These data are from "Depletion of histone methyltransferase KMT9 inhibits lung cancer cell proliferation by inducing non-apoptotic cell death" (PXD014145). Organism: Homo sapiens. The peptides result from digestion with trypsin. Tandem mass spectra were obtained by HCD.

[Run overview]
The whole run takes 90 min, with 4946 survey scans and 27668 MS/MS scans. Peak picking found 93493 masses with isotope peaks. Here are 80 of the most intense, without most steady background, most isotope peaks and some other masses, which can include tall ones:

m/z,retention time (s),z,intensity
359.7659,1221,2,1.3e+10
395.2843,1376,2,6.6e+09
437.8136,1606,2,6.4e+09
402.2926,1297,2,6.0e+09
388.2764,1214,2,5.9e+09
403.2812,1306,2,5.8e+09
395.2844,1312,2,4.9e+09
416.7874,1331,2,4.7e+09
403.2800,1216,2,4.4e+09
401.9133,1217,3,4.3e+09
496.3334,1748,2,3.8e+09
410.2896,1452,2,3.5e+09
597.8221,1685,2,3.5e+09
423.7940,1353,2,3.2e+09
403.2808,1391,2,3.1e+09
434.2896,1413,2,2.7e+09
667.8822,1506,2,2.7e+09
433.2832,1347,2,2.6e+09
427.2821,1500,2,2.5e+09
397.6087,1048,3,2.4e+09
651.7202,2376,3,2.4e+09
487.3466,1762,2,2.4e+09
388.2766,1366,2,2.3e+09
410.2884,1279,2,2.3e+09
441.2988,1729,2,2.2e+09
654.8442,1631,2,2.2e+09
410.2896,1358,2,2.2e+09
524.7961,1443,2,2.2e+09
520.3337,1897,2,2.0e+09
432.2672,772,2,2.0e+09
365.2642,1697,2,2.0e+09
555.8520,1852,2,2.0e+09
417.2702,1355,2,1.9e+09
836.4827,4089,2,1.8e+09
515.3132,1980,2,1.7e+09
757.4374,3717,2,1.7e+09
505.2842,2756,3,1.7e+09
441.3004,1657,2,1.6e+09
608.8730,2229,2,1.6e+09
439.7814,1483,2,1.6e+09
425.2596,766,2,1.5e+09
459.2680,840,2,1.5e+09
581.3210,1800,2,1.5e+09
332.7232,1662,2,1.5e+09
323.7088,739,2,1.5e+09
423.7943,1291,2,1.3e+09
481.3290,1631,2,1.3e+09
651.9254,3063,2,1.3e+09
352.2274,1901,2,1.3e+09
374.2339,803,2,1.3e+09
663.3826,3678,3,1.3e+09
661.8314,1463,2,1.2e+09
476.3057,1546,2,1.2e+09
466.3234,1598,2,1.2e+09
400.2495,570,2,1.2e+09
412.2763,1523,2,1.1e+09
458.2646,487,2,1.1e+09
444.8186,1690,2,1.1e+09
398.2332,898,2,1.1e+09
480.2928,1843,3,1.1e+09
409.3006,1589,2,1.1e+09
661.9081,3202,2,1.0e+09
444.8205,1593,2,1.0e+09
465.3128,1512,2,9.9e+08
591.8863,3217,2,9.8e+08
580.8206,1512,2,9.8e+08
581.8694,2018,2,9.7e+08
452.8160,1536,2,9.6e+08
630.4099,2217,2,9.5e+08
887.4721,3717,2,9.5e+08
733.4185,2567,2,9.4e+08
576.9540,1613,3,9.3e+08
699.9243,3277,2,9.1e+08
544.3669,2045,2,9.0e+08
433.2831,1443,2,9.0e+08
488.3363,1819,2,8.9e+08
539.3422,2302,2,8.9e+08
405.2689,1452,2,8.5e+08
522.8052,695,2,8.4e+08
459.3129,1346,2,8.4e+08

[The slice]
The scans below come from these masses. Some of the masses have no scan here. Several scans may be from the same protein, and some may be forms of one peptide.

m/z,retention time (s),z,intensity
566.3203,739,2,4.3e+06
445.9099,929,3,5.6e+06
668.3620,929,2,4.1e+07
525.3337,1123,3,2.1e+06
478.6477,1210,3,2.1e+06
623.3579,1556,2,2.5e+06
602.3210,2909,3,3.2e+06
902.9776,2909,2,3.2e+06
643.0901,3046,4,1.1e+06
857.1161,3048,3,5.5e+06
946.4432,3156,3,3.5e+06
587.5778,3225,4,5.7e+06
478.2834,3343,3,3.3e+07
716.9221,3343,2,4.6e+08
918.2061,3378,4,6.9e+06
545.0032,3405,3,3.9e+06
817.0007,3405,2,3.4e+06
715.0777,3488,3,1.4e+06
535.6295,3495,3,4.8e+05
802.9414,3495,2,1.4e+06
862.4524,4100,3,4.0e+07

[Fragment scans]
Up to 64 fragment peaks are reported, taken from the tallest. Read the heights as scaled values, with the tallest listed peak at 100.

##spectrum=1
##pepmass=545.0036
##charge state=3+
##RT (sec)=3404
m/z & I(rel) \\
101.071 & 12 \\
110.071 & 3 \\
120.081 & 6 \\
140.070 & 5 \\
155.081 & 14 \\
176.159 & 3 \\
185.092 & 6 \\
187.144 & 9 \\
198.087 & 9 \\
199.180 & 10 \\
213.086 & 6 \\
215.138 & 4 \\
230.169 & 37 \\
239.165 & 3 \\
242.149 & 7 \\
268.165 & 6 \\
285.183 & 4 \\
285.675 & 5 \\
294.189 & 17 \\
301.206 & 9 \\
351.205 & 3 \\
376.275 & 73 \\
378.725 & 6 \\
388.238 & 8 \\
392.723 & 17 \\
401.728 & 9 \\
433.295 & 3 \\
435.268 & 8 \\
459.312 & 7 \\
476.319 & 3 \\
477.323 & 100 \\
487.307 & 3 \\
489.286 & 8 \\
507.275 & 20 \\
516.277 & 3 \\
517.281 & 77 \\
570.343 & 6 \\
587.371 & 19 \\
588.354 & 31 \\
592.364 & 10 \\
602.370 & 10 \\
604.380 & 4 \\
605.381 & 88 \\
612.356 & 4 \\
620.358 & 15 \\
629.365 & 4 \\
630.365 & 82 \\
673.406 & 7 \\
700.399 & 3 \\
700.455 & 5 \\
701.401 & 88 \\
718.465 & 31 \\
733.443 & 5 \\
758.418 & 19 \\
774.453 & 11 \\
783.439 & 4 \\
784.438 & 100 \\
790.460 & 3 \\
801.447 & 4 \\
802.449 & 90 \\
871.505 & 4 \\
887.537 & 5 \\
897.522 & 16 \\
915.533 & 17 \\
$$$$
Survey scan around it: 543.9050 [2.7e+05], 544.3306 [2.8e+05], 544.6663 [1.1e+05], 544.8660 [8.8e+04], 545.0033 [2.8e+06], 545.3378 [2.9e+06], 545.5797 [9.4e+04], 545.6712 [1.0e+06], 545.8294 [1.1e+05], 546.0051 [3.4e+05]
Fragment matches:
* 101.071 = immonium Q
* 187.144 = internal TL-CO
* 215.138 = internal TL
* 230.169 = intact tag
* 239.165 = y2++
* 242.149 = internal IQ
* 294.189 = y3-H2O++
* 301.206 = b1
* 376.275 = y1
* 388.238 = b2
* 459.312 = y2-H2O
* 477.323 = y2
* 489.286 = a3
* 517.281 = b3
* 587.371 = y3-H2O
* 588.354 = y3-NH3
* 602.370 = a4
* 605.381 = y3
* 612.356 = b4-H2O
* 630.365 = b4
* 673.406 = a5
* 700.455 = y4-H2O
* 701.401 = b5
* 718.465 = y4
* 774.453 = a6
* 784.438 = b6-H2O
* 802.449 = b6
* 887.537 = a7
* 897.522 = b7-H2O
* 915.533 = b7
Peptide candidates:
- [TMT6plex]-ASELATLIQTK[TMT6plex] (prob. 99%)

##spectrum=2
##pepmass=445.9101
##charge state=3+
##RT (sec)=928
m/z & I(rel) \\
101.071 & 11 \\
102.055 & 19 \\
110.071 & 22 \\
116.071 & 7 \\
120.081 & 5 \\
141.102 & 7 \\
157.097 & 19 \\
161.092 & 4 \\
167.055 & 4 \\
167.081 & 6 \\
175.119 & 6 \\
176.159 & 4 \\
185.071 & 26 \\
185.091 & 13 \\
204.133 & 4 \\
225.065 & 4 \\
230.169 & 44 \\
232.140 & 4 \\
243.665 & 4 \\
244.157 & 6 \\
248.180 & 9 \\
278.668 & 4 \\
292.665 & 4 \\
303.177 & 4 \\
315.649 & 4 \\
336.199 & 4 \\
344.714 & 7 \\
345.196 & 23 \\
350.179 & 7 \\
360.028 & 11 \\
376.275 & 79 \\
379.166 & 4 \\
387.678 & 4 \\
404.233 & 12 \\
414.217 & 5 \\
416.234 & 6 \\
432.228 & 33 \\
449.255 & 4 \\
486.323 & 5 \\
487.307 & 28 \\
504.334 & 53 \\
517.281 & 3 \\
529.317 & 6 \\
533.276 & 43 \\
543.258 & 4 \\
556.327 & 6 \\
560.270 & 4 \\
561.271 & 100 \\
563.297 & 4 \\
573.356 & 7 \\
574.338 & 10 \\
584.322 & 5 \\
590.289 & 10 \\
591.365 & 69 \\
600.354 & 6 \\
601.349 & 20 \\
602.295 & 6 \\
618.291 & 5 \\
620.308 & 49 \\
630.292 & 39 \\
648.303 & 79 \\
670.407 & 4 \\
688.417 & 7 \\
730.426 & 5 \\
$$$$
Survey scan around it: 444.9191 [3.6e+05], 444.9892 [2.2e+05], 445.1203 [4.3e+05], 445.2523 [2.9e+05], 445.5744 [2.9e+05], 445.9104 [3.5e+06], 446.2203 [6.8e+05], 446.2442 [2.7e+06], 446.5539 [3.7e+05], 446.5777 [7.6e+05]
Fragment matches:
* 101.071 = immonium Q
* 102.055 = immonium E
* 157.097 = internal SP-CO
* 167.081 = internal SP-H2O
* 185.091 = internal SP
* 230.169 = intact tag
* 244.157 = y2-NH3++
* 336.199 = y4-NH3++
* 344.714 = y4++
* 345.196 = b1
* 376.275 = y1
* 404.233 = a2
* 414.217 = b2-H2O
* 432.228 = b2
* 486.323 = y2-H2O
* 487.307 = y2-NH3
* 504.334 = y2
* 533.276 = a3
* 543.258 = b3-H2O
* 561.271 = b3
* 573.356 = y3-H2O
* 574.338 = y3-NH3
* 591.365 = y3
* 620.308 = a4
* 630.292 = b4-H2O
* 648.303 = b4
* 670.407 = y4-H2O
* 688.417 = y4
Peptide candidates:
- [TMT6plex]-DSESPSQK[TMT6plex] (prob. 99%)

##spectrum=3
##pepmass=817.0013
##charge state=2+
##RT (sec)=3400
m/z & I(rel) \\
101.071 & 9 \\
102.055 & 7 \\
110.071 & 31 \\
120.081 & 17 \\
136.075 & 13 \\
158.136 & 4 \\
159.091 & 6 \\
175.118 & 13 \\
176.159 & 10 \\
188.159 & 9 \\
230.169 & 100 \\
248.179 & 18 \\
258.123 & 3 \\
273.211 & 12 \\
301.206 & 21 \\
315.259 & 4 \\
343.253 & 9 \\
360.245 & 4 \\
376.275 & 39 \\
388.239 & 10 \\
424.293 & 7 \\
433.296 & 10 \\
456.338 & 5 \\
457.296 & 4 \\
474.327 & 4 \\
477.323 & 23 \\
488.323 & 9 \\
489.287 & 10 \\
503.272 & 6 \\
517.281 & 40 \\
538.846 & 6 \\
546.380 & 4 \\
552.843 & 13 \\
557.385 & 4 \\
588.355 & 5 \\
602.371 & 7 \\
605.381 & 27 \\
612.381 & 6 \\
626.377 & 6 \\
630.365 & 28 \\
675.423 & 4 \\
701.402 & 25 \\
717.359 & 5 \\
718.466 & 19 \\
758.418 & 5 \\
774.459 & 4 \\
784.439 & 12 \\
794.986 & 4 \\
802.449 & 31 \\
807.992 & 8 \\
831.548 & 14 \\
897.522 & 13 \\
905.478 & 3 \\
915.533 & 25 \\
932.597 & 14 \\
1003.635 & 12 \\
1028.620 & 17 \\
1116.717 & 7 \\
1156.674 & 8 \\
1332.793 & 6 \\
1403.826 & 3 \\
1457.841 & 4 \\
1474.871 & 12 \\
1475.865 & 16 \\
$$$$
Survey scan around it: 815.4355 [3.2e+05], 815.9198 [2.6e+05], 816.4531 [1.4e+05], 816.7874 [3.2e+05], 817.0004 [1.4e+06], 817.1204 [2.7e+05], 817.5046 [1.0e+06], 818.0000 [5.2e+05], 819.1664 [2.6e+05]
The same neutral mass as scan 1, in a different charge state and at about the same time. Recurring here: that scan's b4, b5, b6, b7, y1, y2, y3 and y4.
Fragment matches:
* 101.071 = immonium Q
* 102.055 = immonium E
* 230.169 = intact tag
* 273.211 = a1
* 301.206 = b1
* 360.245 = a2
* 376.275 = y1
* 388.239 = b2
* 477.323 = y2
* 489.287 = a3
* 517.281 = b3
* 588.355 = y3-NH3
* 602.371 = a4
* 605.381 = y3
* 630.365 = b4
* 701.402 = b5
* 718.466 = y4
* 774.459 = a6
* 784.439 = b6-H2O
* 802.449 = b6
* 807.992 = precursor-H2O++
* 831.548 = y5
* 897.522 = b7-H2O
* 915.533 = b7
* 932.597 = y6
* 1003.635 = y7
* 1028.620 = b8
* 1116.717 = y8
* 1156.674 = b9
* 1332.793 = y10
Peptide candidates:
- [TMT6plex]-ASELATLIQTK[TMT6plex] (prob. 99%)

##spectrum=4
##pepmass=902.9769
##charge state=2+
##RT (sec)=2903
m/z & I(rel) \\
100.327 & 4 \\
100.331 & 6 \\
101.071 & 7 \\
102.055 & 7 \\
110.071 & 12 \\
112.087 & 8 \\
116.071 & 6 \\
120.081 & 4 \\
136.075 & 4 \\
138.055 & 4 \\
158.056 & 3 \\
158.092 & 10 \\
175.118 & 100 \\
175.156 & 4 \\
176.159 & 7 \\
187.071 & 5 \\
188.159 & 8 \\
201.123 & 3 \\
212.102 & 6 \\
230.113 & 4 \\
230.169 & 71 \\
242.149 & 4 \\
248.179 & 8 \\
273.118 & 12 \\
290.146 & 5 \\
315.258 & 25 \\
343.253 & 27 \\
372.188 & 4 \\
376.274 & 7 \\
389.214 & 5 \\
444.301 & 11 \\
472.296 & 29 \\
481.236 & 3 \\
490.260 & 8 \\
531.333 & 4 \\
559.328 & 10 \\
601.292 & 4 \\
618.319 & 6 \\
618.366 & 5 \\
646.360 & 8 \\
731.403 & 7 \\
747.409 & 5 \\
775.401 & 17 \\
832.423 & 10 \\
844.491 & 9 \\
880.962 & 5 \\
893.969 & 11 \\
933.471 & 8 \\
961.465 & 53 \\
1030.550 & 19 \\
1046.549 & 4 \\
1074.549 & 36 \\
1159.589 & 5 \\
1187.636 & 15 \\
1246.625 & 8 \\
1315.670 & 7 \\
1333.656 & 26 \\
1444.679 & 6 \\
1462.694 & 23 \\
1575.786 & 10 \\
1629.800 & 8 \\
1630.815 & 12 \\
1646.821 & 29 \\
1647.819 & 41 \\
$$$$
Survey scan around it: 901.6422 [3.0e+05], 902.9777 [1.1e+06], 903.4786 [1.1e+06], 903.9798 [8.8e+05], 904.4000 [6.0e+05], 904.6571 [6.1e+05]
Fragment matches:
* 101.071 = immonium Q
* 102.055 = immonium E
* 112.087 = immonium R-NH3
* 158.092 = y1-NH3
* 175.118 = y1
* 187.071 = internal EG
* 201.123 = internal TV
* 212.102 = internal QT-H2O
* 230.113 = internal QT
* 230.169 = intact tag
* 242.149 = internal IQ
* 273.118 = y2-NH3
* 290.146 = y2
* 315.258 = a1
* 343.253 = b1
* 372.188 = y3-NH3
* 389.214 = y3
* 444.301 = a2
* 472.296 = b2
* 490.260 = y4
* 531.333 = a3
* 559.328 = b3
* 601.292 = y5-NH3
* 618.319 = y5
* 618.366 = a4
* 646.360 = b4
* 731.403 = y6
* 747.409 = a5
* 775.401 = b5
* 832.423 = b6
* 844.491 = y7
* 893.969 = precursor-H2O++
* 933.471 = a7
* 961.465 = b7
* 1030.550 = y9
* 1046.549 = a8
* 1074.549 = b8
* 1159.589 = y10
* 1187.636 = b9
* 1246.625 = y11
* 1333.656 = y12
* 1444.679 = y13-H2O
* 1462.694 = y13
Peptide candidates:
- [TMT6plex]-LESSEGEIIQTVDR (prob. 99%)

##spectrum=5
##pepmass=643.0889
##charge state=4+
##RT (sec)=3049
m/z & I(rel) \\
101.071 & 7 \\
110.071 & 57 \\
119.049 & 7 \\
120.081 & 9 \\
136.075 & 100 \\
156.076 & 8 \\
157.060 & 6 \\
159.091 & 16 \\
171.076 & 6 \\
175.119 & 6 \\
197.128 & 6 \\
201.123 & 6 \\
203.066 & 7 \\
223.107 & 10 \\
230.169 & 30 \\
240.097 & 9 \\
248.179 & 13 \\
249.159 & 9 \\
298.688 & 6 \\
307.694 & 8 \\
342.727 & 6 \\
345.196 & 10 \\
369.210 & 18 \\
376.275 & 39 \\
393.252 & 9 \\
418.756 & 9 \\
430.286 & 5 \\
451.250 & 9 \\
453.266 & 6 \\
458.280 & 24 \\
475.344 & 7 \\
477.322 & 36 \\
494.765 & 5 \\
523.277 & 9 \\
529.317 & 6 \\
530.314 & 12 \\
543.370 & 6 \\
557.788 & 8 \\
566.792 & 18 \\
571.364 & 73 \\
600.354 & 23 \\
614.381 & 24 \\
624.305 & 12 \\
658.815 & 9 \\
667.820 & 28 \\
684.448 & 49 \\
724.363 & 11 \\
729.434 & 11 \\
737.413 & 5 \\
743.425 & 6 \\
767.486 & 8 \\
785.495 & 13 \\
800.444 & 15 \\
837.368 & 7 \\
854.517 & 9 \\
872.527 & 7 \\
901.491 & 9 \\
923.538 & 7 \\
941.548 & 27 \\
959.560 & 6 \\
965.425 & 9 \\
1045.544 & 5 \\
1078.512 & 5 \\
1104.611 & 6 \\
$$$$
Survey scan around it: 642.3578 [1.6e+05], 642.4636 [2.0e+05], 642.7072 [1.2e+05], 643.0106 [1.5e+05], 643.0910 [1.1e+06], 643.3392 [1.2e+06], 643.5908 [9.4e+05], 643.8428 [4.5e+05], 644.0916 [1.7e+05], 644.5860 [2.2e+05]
Fragment matches:
* 110.071 = immonium H
* 136.075 = immonium Y
* 201.123 = internal LS
* 203.066 = internal SD
* 230.169 = intact tag
* 298.688 = y3-H2O++
* 307.694 = y3++
* 345.196 = b1
* 376.275 = y1
* 430.286 = a2
* 451.250 = y6++
* 458.280 = b2
* 477.322 = y2
* 494.765 = y7++
* 523.277 = y8++
* 543.370 = a3
* 557.788 = y9-H2O++
* 566.792 = y9++
* 571.364 = b3
* 614.381 = y3
* 624.305 = y10++
* 658.815 = y11-H2O++
* 667.820 = y11++
* 684.448 = b4
* 724.363 = y12++
* 743.425 = y4
* 767.486 = b5-H2O
* 785.495 = b5
* 800.444 = y5
* 854.517 = b6-H2O
* 872.527 = b6
* 901.491 = y6
* 941.548 = b7-H2O
* 959.560 = b7
* 1045.544 = y8
* 1104.611 = b8-H2O
Peptide candidates:
- [TMT6plex]-DLLLTSSYLSDSGSTGEHTK[TMT6plex] (prob. 99%)

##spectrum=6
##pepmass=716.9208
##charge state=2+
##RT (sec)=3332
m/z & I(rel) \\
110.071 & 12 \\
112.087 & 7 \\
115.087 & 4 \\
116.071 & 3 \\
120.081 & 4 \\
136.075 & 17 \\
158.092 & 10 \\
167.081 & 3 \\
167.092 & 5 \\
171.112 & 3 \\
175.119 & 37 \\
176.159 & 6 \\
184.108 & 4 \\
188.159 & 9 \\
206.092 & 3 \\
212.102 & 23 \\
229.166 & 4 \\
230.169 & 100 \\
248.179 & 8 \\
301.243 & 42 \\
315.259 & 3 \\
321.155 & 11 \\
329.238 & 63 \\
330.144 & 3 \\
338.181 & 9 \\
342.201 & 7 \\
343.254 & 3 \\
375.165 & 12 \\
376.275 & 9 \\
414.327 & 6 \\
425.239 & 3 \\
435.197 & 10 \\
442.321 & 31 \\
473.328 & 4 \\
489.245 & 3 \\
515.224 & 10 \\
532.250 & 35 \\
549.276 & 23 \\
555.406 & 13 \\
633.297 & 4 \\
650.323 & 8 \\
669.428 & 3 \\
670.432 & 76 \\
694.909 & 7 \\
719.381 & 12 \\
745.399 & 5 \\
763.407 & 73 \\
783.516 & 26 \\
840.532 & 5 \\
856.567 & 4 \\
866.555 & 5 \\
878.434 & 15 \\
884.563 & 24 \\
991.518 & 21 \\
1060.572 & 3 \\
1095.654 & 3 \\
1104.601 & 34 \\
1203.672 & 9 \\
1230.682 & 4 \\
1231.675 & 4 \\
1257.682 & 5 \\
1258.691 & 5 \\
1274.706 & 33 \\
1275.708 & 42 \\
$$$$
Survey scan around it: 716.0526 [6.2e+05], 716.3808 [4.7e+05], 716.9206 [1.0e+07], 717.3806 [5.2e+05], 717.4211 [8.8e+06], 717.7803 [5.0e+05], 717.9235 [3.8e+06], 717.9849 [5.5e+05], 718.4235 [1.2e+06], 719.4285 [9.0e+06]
Fragment matches:
* 112.087 = immonium R-NH3
* 136.075 = immonium Y
* 158.092 = y1-NH3
* 175.119 = y1
* 184.108 = internal PN-CO
* 212.102 = internal PN
* 230.169 = intact tag
* 301.243 = a1
* 321.155 = y2-NH3
* 329.238 = b1
* 338.181 = y2
* 342.201 = internal ILD
* 375.165 = internal PNY
* 414.327 = a2
* 435.197 = y3-NH3
* 442.321 = b2
* 532.250 = y4-NH3
* 549.276 = y4
* 555.406 = b3
* 633.297 = y5-NH3
* 650.323 = y5
* 670.432 = b4
* 745.399 = y6-H2O
* 763.407 = y6
* 783.516 = b5
* 856.567 = a6
* 866.555 = b6-H2O
* 878.434 = y7
* 884.563 = b6
* 991.518 = y8
* 1095.654 = b8
* 1104.601 = y9
Peptide candidates:
- [TMT6plex]-VILDLTPNYR (prob. 99%)

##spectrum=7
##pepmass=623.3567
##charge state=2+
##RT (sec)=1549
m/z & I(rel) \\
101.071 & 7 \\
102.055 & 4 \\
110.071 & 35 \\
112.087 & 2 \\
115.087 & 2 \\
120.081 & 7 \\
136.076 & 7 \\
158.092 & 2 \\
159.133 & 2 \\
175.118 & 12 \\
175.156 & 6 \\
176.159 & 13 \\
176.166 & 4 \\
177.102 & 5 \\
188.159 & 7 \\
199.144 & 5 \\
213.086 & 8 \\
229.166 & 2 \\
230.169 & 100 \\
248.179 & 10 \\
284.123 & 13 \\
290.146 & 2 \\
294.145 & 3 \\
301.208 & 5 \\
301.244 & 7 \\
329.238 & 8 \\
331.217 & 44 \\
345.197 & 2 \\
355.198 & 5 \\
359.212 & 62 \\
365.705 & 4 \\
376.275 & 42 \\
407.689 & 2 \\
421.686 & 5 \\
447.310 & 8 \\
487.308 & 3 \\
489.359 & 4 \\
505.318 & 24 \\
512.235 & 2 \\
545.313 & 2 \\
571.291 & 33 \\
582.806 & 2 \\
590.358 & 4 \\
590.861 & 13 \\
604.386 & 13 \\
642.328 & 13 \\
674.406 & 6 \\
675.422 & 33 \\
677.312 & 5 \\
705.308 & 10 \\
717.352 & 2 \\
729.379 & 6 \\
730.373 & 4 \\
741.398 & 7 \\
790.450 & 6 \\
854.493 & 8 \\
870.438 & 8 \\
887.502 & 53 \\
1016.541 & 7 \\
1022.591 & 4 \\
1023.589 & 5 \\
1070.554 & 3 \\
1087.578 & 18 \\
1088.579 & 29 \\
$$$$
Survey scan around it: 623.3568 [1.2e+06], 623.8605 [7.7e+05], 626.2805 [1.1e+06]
Fragment matches:
* 102.055 = immonium E
* 213.086 = internal PD
* 230.169 = intact tag
* 284.123 = internal PDA
* 331.217 = a1
* 359.212 = b1
* 376.275 = y1
* 487.308 = y2-H2O
* 505.318 = y2
* 512.235 = internal PDAVE
* 571.291 = b3
* 604.386 = y3
* 642.328 = b4
* 675.422 = y4
* 741.398 = b5
* 790.450 = y5
* 870.438 = b6
* 887.502 = y6
Peptide candidates:
- [TMT6plex]-EPDAVEK[TMT6plex] (prob. 99%)

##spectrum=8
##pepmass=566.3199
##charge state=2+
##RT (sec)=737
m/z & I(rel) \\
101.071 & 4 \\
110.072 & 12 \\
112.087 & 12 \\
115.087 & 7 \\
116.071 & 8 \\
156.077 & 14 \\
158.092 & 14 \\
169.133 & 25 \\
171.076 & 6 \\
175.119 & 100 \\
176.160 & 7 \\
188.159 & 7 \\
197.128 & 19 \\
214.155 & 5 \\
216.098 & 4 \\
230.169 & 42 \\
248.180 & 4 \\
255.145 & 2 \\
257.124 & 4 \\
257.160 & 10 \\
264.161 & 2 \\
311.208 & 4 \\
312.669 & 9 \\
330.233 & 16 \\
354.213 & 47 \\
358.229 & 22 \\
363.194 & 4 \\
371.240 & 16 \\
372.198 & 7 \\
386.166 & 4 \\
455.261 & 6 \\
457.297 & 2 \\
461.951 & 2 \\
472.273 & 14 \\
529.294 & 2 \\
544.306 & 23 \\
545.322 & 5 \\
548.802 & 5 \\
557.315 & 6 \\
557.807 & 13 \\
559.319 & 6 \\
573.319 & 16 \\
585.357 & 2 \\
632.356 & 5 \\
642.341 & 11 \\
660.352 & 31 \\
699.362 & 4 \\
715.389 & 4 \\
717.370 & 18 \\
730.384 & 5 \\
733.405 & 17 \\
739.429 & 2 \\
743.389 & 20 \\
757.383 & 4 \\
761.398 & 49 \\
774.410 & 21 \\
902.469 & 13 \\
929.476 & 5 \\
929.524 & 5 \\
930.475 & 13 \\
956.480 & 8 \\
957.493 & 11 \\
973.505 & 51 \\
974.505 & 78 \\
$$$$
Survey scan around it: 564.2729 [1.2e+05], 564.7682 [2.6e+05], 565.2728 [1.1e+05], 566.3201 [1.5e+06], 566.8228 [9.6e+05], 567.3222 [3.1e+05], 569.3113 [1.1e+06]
Fragment matches:
* 101.071 = immonium Q
* 112.087 = immonium R-NH3
* 158.092 = y1-NH3
* 169.133 = internal PV-CO
* 175.119 = y1
* 197.128 = internal PV
* 216.098 = internal NT
* 230.169 = intact tag
* 257.160 = y2-NH3
* 330.233 = a1
* 354.213 = y3-NH3
* 358.229 = b1
* 371.240 = y3
* 455.261 = y4-NH3
* 472.273 = b2
* 545.322 = a3
* 557.315 = precursor-H2O++
* 557.807 = precursor-NH3++
* 559.319 = y5
* 573.319 = b3
* 632.356 = a4
* 642.341 = b4-H2O
* 660.352 = b4
* 733.405 = a5
* 743.389 = b5-H2O
* 757.383 = y7-NH3
* 761.398 = b5
* 774.410 = y7
Peptide candidates:
- [TMT6plex]-QNTSTPVR (prob. 99%)

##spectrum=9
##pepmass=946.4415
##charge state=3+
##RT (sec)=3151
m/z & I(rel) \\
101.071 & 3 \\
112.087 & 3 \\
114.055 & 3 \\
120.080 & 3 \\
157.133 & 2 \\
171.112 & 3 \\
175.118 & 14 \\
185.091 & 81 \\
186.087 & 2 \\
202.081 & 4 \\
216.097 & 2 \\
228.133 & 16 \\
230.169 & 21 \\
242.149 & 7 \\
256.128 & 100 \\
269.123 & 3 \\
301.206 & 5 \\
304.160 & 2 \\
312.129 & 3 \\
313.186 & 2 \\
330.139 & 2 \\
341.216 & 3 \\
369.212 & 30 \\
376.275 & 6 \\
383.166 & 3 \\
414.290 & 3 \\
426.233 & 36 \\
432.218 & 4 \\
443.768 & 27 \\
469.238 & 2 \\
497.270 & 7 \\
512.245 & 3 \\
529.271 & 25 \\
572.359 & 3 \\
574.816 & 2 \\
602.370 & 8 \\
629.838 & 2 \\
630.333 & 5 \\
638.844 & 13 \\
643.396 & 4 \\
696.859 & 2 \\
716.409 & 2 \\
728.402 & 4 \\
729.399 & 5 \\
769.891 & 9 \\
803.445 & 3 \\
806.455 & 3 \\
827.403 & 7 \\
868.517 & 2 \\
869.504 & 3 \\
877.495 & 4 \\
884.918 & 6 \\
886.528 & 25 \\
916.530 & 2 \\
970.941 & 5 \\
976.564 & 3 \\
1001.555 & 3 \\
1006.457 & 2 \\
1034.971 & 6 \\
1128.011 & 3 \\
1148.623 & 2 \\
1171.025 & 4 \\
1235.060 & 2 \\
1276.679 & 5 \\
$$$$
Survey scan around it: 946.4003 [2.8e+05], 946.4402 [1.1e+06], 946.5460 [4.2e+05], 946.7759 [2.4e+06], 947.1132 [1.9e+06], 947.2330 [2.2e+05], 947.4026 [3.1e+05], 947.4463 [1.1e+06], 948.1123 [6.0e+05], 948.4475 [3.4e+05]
Fragment matches:
* 101.071 = immonium Q
* 112.087 = immonium R-NH3
* 114.055 = b1
* 120.080 = immonium F
* 171.112 = internal LG
* 175.118 = y1
* 185.091 = b2
* 186.087 = internal GGA
* 202.081 = internal SGG
* 216.097 = internal GAS
* 228.133 = a3
* 230.169 = intact tag
* 242.149 = internal ALG
* 256.128 = b3
* 304.160 = y2
* 313.186 = internal AALG
* 341.216 = a4
* 369.212 = b4
* 426.233 = b5
* 432.218 = y4
* 443.768 = y6++
* 497.270 = b6
* 512.245 = y5-NH3
* 529.271 = y5
* 574.816 = y8++
* 629.838 = y9-H2O++
* 630.333 = y9-NH3++
* 638.844 = y9++
* 769.891 = y11++
* 827.403 = y12++
* 868.517 = y6-H2O
* 869.504 = y6-NH3
* 884.918 = y13++
* 886.528 = y6
* 970.941 = y15++
* 1001.555 = y7
* 1006.457 = y16++
* 1034.971 = y17++
* 1148.623 = y8
* 1171.025 = y21++
* 1235.060 = y23++
* 1276.679 = y9
Peptide candidates:
- [Acetyl]-AAALGASGGAGAGDDDFDQFDK[TMT6plex]PGAER (prob. 99%)

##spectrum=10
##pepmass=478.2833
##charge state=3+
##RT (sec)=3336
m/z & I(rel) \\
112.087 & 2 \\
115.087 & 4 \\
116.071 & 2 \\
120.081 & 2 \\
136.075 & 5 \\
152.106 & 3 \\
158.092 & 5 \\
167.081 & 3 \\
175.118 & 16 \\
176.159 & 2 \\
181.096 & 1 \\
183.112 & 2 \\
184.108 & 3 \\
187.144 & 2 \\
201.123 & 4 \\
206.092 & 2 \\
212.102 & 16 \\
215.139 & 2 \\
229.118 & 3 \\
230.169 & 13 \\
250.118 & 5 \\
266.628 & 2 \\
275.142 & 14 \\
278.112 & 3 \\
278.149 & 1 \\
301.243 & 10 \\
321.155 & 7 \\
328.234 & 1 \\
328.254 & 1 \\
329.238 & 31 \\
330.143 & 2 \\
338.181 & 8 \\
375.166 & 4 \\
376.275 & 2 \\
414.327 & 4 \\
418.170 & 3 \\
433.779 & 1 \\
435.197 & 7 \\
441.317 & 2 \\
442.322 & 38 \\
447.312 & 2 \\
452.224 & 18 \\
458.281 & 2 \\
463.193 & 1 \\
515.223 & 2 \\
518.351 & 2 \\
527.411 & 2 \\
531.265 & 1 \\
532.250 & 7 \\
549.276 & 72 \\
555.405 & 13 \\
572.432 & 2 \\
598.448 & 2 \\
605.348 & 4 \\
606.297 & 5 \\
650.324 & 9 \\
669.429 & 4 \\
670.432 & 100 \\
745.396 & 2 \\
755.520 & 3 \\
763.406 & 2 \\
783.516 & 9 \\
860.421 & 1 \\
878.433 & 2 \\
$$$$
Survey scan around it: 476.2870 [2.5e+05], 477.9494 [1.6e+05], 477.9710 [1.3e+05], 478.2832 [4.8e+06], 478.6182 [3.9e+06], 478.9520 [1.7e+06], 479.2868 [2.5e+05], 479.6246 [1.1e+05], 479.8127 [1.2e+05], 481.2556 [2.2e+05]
The same neutral mass as scan 6, at another charge and at about the same time. Recurring here: that scan's b4, b5, y1, y2, y4, y5, y6 and y7.
Fragment matches:
* 112.087 = immonium R-NH3
* 136.075 = immonium Y
* 158.092 = y1-NH3
* 175.118 = y1
* 184.108 = internal PN-CO
* 187.144 = internal LT-CO
* 201.123 = internal LD-CO
* 212.102 = internal PN
* 215.139 = internal LT
* 229.118 = internal LD
* 230.169 = intact tag
* 250.118 = internal NY-CO
* 266.628 = y4-NH3++
* 275.142 = y4++
* 278.112 = internal NY
* 301.243 = a1
* 321.155 = y2-NH3
* 329.238 = b1
* 338.181 = y2
* 375.166 = internal PNY
* 414.327 = a2
* 435.197 = y3-NH3
* 442.322 = b2
* 452.224 = y3
* 527.411 = a3
* 531.265 = y4-H2O
* 532.250 = y4-NH3
* 549.276 = y4
* 555.405 = b3
* 650.324 = y5
* 670.432 = b4
* 745.396 = y6-H2O
* 755.520 = a5
* 763.406 = y6
* 783.516 = b5
* 860.421 = y7-H2O
* 878.433 = y7
Peptide candidates:
- [TMT6plex]-VILDLTPNYR (prob. 99%)

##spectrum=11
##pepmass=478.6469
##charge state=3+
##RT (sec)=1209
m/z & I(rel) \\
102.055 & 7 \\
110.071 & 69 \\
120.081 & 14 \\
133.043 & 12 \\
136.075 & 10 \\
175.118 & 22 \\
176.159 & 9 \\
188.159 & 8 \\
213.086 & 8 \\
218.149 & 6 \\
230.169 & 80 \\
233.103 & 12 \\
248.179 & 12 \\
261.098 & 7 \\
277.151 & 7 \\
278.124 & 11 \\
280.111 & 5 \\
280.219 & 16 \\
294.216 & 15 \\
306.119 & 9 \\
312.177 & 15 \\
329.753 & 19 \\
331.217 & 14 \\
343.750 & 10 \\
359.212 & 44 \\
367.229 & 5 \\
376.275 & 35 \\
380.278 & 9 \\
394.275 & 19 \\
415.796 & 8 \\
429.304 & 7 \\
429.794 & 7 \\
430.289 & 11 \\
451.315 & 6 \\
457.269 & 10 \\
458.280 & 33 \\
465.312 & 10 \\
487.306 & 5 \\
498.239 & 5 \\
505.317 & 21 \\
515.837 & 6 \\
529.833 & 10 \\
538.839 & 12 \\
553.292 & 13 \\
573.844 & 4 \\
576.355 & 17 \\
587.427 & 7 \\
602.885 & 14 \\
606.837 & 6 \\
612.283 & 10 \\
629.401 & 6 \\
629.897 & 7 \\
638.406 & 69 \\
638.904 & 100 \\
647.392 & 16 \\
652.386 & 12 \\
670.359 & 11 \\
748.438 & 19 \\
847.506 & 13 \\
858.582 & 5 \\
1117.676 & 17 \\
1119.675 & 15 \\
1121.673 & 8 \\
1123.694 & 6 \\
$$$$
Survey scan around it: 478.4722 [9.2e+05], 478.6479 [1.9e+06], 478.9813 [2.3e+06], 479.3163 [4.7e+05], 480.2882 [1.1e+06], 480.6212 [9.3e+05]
Fragment matches:
* 102.055 = immonium E
* 230.169 = intact tag
* 294.216 = b1++
* 343.750 = b2++
* 376.275 = y1
* 394.275 = b3++
* 429.794 = b4++
* 465.312 = b5++
* 487.306 = y2-H2O
* 505.317 = y2
* 529.833 = b6++
* 576.355 = y3
* 587.427 = b1
* 647.392 = y4
* 748.438 = y5
* 847.506 = y6
* 858.582 = b4
Peptide candidates:
- [TMT6plex]-K[TMT6plex]VTAAEK[TMT6plex] (prob. 99%)

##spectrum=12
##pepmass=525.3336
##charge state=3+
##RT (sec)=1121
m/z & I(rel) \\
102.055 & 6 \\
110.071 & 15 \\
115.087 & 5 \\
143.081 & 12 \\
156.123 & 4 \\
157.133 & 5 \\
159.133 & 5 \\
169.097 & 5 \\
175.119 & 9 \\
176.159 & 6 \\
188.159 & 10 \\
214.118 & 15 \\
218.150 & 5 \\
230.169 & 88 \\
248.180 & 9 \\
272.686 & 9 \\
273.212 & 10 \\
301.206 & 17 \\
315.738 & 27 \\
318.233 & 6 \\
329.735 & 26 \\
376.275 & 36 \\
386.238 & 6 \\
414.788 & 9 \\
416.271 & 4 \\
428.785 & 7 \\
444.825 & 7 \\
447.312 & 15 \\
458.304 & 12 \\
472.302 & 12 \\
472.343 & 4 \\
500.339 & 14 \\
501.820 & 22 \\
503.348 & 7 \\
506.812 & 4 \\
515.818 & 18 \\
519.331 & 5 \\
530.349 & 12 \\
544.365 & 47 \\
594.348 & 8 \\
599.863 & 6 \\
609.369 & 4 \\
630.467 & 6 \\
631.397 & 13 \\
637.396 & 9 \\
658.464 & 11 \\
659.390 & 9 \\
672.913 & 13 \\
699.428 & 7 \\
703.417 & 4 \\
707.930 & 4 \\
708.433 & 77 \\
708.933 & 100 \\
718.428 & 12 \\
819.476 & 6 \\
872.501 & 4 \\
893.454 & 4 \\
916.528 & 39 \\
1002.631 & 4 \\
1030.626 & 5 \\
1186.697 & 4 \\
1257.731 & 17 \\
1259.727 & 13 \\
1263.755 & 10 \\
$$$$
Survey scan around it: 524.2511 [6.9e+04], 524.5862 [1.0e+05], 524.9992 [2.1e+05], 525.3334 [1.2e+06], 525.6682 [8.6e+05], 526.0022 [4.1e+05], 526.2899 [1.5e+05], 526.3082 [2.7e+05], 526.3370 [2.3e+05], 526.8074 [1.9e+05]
Fragment matches:
* 230.169 = intact tag
* 272.686 = y3++
* 273.212 = a1
* 301.206 = b1
* 329.735 = b2++
* 376.275 = y1
* 428.785 = b4++
* 447.312 = y2
* 472.302 = b5++
* 506.812 = b6-H2O++
* 515.818 = b6++
* 519.331 = precursor-H2O+++
* 544.365 = y3
* 599.863 = b8++
* 630.467 = a2
* 631.397 = y4
* 637.396 = y8++
* 658.464 = b2
* 718.428 = y5
* 819.476 = y6
* 916.528 = y7
* 1002.631 = a6
* 1030.626 = b6
Peptide candidates:
- [TMT6plex]-AK[TMT6plex]PTSSPAK[TMT6plex] (prob. 99%)

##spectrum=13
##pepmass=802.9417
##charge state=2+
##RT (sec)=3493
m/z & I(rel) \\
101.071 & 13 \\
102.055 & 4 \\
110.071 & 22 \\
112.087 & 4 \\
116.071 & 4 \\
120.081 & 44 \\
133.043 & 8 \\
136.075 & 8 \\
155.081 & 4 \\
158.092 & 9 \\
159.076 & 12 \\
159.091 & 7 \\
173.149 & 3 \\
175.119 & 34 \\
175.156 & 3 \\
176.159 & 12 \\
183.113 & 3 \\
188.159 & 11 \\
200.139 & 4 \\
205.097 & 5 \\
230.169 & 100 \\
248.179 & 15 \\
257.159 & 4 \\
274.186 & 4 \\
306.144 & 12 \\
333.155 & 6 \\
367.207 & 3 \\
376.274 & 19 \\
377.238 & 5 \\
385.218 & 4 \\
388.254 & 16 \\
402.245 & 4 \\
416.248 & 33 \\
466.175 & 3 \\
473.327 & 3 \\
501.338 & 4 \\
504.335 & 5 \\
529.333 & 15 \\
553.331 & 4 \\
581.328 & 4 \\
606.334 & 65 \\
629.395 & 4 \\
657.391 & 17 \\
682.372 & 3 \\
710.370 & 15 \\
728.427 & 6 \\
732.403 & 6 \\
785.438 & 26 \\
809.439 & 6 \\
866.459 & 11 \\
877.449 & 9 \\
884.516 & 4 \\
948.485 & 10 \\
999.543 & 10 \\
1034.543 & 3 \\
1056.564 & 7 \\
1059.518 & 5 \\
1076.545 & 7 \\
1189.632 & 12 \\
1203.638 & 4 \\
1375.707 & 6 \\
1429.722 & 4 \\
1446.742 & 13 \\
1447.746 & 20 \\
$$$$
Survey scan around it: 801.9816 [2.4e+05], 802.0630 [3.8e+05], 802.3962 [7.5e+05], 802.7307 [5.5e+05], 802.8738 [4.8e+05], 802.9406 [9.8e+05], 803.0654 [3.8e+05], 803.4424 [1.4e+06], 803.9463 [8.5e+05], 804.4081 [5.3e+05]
Fragment matches:
* 101.071 = immonium Q
* 112.087 = immonium R-NH3
* 120.081 = immonium F
* 158.092 = y1-NH3
* 159.091 = immonium W
* 175.119 = y1
* 205.097 = internal GF
* 230.169 = intact tag
* 257.159 = y2-NH3
* 274.186 = y2
* 333.155 = internal GFQ
* 385.218 = y3-NH3
* 388.254 = a1
* 402.245 = y3
* 416.248 = b1
* 501.338 = a2
* 529.333 = b2
* 606.334 = y5
* 629.395 = a3
* 657.391 = b3
* 728.427 = b4
* 877.449 = y8
* 884.516 = b6
* 948.485 = y9
* 999.543 = b7
* 1056.564 = b8
* 1059.518 = y10-NH3
* 1076.545 = y10
* 1189.632 = y11
* 1203.638 = b9
Peptide candidates:
- [TMT6plex]-WLQAGVDGFQVR (prob. 99%)

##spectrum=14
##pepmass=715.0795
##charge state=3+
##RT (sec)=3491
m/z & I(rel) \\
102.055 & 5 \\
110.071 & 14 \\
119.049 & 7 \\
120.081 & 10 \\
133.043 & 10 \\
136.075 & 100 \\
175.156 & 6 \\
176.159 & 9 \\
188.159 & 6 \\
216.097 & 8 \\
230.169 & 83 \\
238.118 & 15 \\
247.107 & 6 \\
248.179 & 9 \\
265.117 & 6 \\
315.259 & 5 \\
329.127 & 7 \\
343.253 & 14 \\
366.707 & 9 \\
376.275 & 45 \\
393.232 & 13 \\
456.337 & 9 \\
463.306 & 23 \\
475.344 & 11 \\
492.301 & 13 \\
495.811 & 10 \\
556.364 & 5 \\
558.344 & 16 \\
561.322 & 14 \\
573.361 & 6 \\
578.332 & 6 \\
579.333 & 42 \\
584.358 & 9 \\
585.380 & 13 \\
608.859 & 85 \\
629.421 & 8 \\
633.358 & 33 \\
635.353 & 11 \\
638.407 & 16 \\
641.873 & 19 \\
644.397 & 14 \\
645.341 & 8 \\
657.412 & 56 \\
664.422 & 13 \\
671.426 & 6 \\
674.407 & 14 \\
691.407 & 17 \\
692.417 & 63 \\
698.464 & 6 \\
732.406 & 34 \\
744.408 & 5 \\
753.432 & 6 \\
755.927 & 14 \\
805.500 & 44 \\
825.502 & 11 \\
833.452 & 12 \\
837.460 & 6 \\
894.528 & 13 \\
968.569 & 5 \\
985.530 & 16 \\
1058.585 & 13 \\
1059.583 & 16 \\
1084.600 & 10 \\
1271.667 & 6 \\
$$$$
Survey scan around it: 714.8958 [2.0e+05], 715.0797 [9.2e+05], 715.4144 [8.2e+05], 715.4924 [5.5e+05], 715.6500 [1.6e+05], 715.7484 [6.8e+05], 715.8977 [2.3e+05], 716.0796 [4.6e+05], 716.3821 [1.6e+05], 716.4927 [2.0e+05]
Fragment matches:
* 133.043 = immonium C(cam)
* 230.169 = intact tag
* 315.259 = a1
* 329.127 = internal PAC[Carbamidomethyl]
* 343.253 = b1
* 366.707 = y5++
* 376.275 = y1
* 463.306 = y2
* 558.344 = b3
* 578.332 = y3
* 629.421 = a4
* 635.353 = y4
* 657.412 = b4
* 732.406 = y5
* 825.502 = b6
* 833.452 = y6
* 985.530 = b7
* 1084.600 = b8
Peptide candidates:
- [TMT6plex]-LTNVPAC[Carbamidomethyl]VLITPGDSK[TMT6plex] (prob. 99%)

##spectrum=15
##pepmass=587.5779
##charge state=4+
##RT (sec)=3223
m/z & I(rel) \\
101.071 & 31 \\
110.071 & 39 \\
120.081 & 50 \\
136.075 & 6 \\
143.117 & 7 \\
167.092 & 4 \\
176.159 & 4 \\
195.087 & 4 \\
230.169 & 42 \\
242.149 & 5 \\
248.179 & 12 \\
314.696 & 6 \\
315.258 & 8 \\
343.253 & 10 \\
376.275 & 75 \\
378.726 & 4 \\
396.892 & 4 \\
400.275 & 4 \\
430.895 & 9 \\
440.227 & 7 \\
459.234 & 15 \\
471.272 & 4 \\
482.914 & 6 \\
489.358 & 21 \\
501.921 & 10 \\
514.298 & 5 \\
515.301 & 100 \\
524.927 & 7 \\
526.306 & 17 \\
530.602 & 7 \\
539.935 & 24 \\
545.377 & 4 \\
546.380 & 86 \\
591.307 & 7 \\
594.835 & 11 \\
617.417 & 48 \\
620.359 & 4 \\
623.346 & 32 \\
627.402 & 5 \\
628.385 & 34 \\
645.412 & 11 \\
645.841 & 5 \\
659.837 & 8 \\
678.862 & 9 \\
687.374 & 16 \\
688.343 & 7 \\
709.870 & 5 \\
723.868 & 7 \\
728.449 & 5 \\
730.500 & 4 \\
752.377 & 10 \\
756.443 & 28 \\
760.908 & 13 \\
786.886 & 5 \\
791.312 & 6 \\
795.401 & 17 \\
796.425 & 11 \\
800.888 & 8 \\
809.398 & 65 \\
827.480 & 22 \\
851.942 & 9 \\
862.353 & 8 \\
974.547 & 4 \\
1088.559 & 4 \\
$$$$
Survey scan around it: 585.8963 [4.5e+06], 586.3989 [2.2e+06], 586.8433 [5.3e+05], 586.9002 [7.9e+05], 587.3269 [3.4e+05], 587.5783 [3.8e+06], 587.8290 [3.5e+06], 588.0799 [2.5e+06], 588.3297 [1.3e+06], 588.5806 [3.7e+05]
Fragment matches: none
Peptide candidates: unidentified

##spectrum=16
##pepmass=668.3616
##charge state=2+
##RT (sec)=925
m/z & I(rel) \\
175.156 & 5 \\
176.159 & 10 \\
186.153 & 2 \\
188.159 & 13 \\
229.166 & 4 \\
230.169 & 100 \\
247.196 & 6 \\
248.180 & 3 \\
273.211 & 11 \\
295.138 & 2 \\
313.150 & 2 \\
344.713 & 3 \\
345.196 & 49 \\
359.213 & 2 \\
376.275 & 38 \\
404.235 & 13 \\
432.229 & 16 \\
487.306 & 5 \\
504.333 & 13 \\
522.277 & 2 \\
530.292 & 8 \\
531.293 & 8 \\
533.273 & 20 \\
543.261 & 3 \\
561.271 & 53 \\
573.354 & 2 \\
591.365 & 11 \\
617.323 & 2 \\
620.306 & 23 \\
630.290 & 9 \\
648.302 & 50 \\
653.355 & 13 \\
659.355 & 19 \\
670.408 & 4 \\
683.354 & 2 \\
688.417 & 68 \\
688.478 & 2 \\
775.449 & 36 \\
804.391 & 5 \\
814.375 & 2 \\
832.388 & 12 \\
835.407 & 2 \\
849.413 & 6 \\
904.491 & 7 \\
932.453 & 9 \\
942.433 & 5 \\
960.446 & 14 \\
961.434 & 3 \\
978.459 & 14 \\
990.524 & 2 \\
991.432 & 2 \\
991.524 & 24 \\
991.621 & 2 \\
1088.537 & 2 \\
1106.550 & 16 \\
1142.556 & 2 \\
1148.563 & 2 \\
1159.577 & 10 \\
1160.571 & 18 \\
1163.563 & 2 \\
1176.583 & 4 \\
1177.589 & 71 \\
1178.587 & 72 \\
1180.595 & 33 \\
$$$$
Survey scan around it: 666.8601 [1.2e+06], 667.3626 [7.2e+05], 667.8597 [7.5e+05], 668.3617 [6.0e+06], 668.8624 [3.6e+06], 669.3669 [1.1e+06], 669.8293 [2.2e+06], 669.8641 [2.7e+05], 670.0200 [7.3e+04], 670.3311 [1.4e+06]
Same neutral mass as scan 2, in a different charge state and at about the same time. Recurring here: scan 2's b2, b3, b4, y1, y2, y3, y4 and y4++.
Fragment matches:
* 230.169 = intact tag
* 295.138 = internal PSQ-H2O
* 313.150 = internal PSQ
* 344.713 = y4++
* 345.196 = b1
* 376.275 = y1
* 404.235 = a2
* 432.229 = b2
* 487.306 = y2-NH3
* 504.333 = y2
* 533.273 = a3
* 543.261 = b3-H2O
* 561.271 = b3
* 573.354 = y3-H2O
* 591.365 = y3
* 620.306 = a4
* 630.290 = b4-H2O
* 648.302 = b4
* 659.355 = precursor-H2O++
* 670.408 = y4-H2O
* 688.417 = y4
* 775.449 = y5
* 804.391 = a6
* 814.375 = b6-H2O
* 832.388 = b6
* 904.491 = y6
* 932.453 = a7
* 942.433 = b7-H2O
* 960.446 = b7
* 991.524 = y7
Peptide candidates:
- [TMT6plex]-DSESPSQK[TMT6plex] (prob. 99%)

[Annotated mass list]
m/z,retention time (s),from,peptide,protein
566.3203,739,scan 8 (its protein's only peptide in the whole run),[TMT6plex]-QNTSTPVR,MRTFB (rests on one peptide)
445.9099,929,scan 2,[TMT6plex]-DSESPSQK[TMT6plex],TCOF1
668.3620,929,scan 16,[TMT6plex]-DSESPSQK[TMT6plex],TCOF1
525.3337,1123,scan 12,[TMT6plex]-AK[TMT6plex]PTSSPAK[TMT6plex],TCOF1
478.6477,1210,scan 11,[TMT6plex]-K[TMT6plex]VTAAEK[TMT6plex],UBR3
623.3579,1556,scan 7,[TMT6plex]-EPDAVEK[TMT6plex],SVIL
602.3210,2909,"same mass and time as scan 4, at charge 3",[TMT6plex]-LESSEGEIIQTVDR,SCAF11
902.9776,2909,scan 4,[TMT6plex]-LESSEGEIIQTVDR,SCAF11
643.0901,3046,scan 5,[TMT6plex]-DLLLTSSYLSDSGSTGEHTK[TMT6plex],SLC3A2
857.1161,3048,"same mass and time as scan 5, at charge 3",[TMT6plex]-DLLLTSSYLSDSGSTGEHTK[TMT6plex],SLC3A2
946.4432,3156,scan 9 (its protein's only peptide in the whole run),[Acetyl]-AAALGASGGAGAGDDDFDQFDK[TMT6plex]PGAER,RBM33 (rests on one peptide)
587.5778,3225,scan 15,unknown,-
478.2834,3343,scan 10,[TMT6plex]-VILDLTPNYR,SLC3A2
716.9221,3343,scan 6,[TMT6plex]-VILDLTPNYR,SLC3A2
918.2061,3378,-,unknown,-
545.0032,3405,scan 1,[TMT6plex]-ASELATLIQTK[TMT6plex],SVIL
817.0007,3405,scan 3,[TMT6plex]-ASELATLIQTK[TMT6plex],SVIL
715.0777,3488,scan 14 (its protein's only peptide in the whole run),[TMT6plex]-LTNVPAC[Carbamidomethyl]VLITPGDSK[TMT6plex],PRR11 (rests on one peptide)
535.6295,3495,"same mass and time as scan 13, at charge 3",[TMT6plex]-WLQAGVDGFQVR,SLC3A2
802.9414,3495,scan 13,[TMT6plex]-WLQAGVDGFQVR,SLC3A2
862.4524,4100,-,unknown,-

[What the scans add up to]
- Scans 1, 3 and 7: 2 peptides of Supervillin (SVIL, O95425). These scans cover residues 142-148 and 1496-1506 of its 2214 residues.
- Scans 2, 12 and 16: 2 peptides of Treacle protein (TCOF1, Q13428). These scans cover residues 578-586 and 1468-1475 of its 1488 residues.
- Scans 5, 6, 10 and 13: 3 peptides of Amino acid transporter heavy chain SLC3A2 (SLC3A2, P08195). These scans cover residues 304-313, 337-348 and 397-416 of its 630 residues.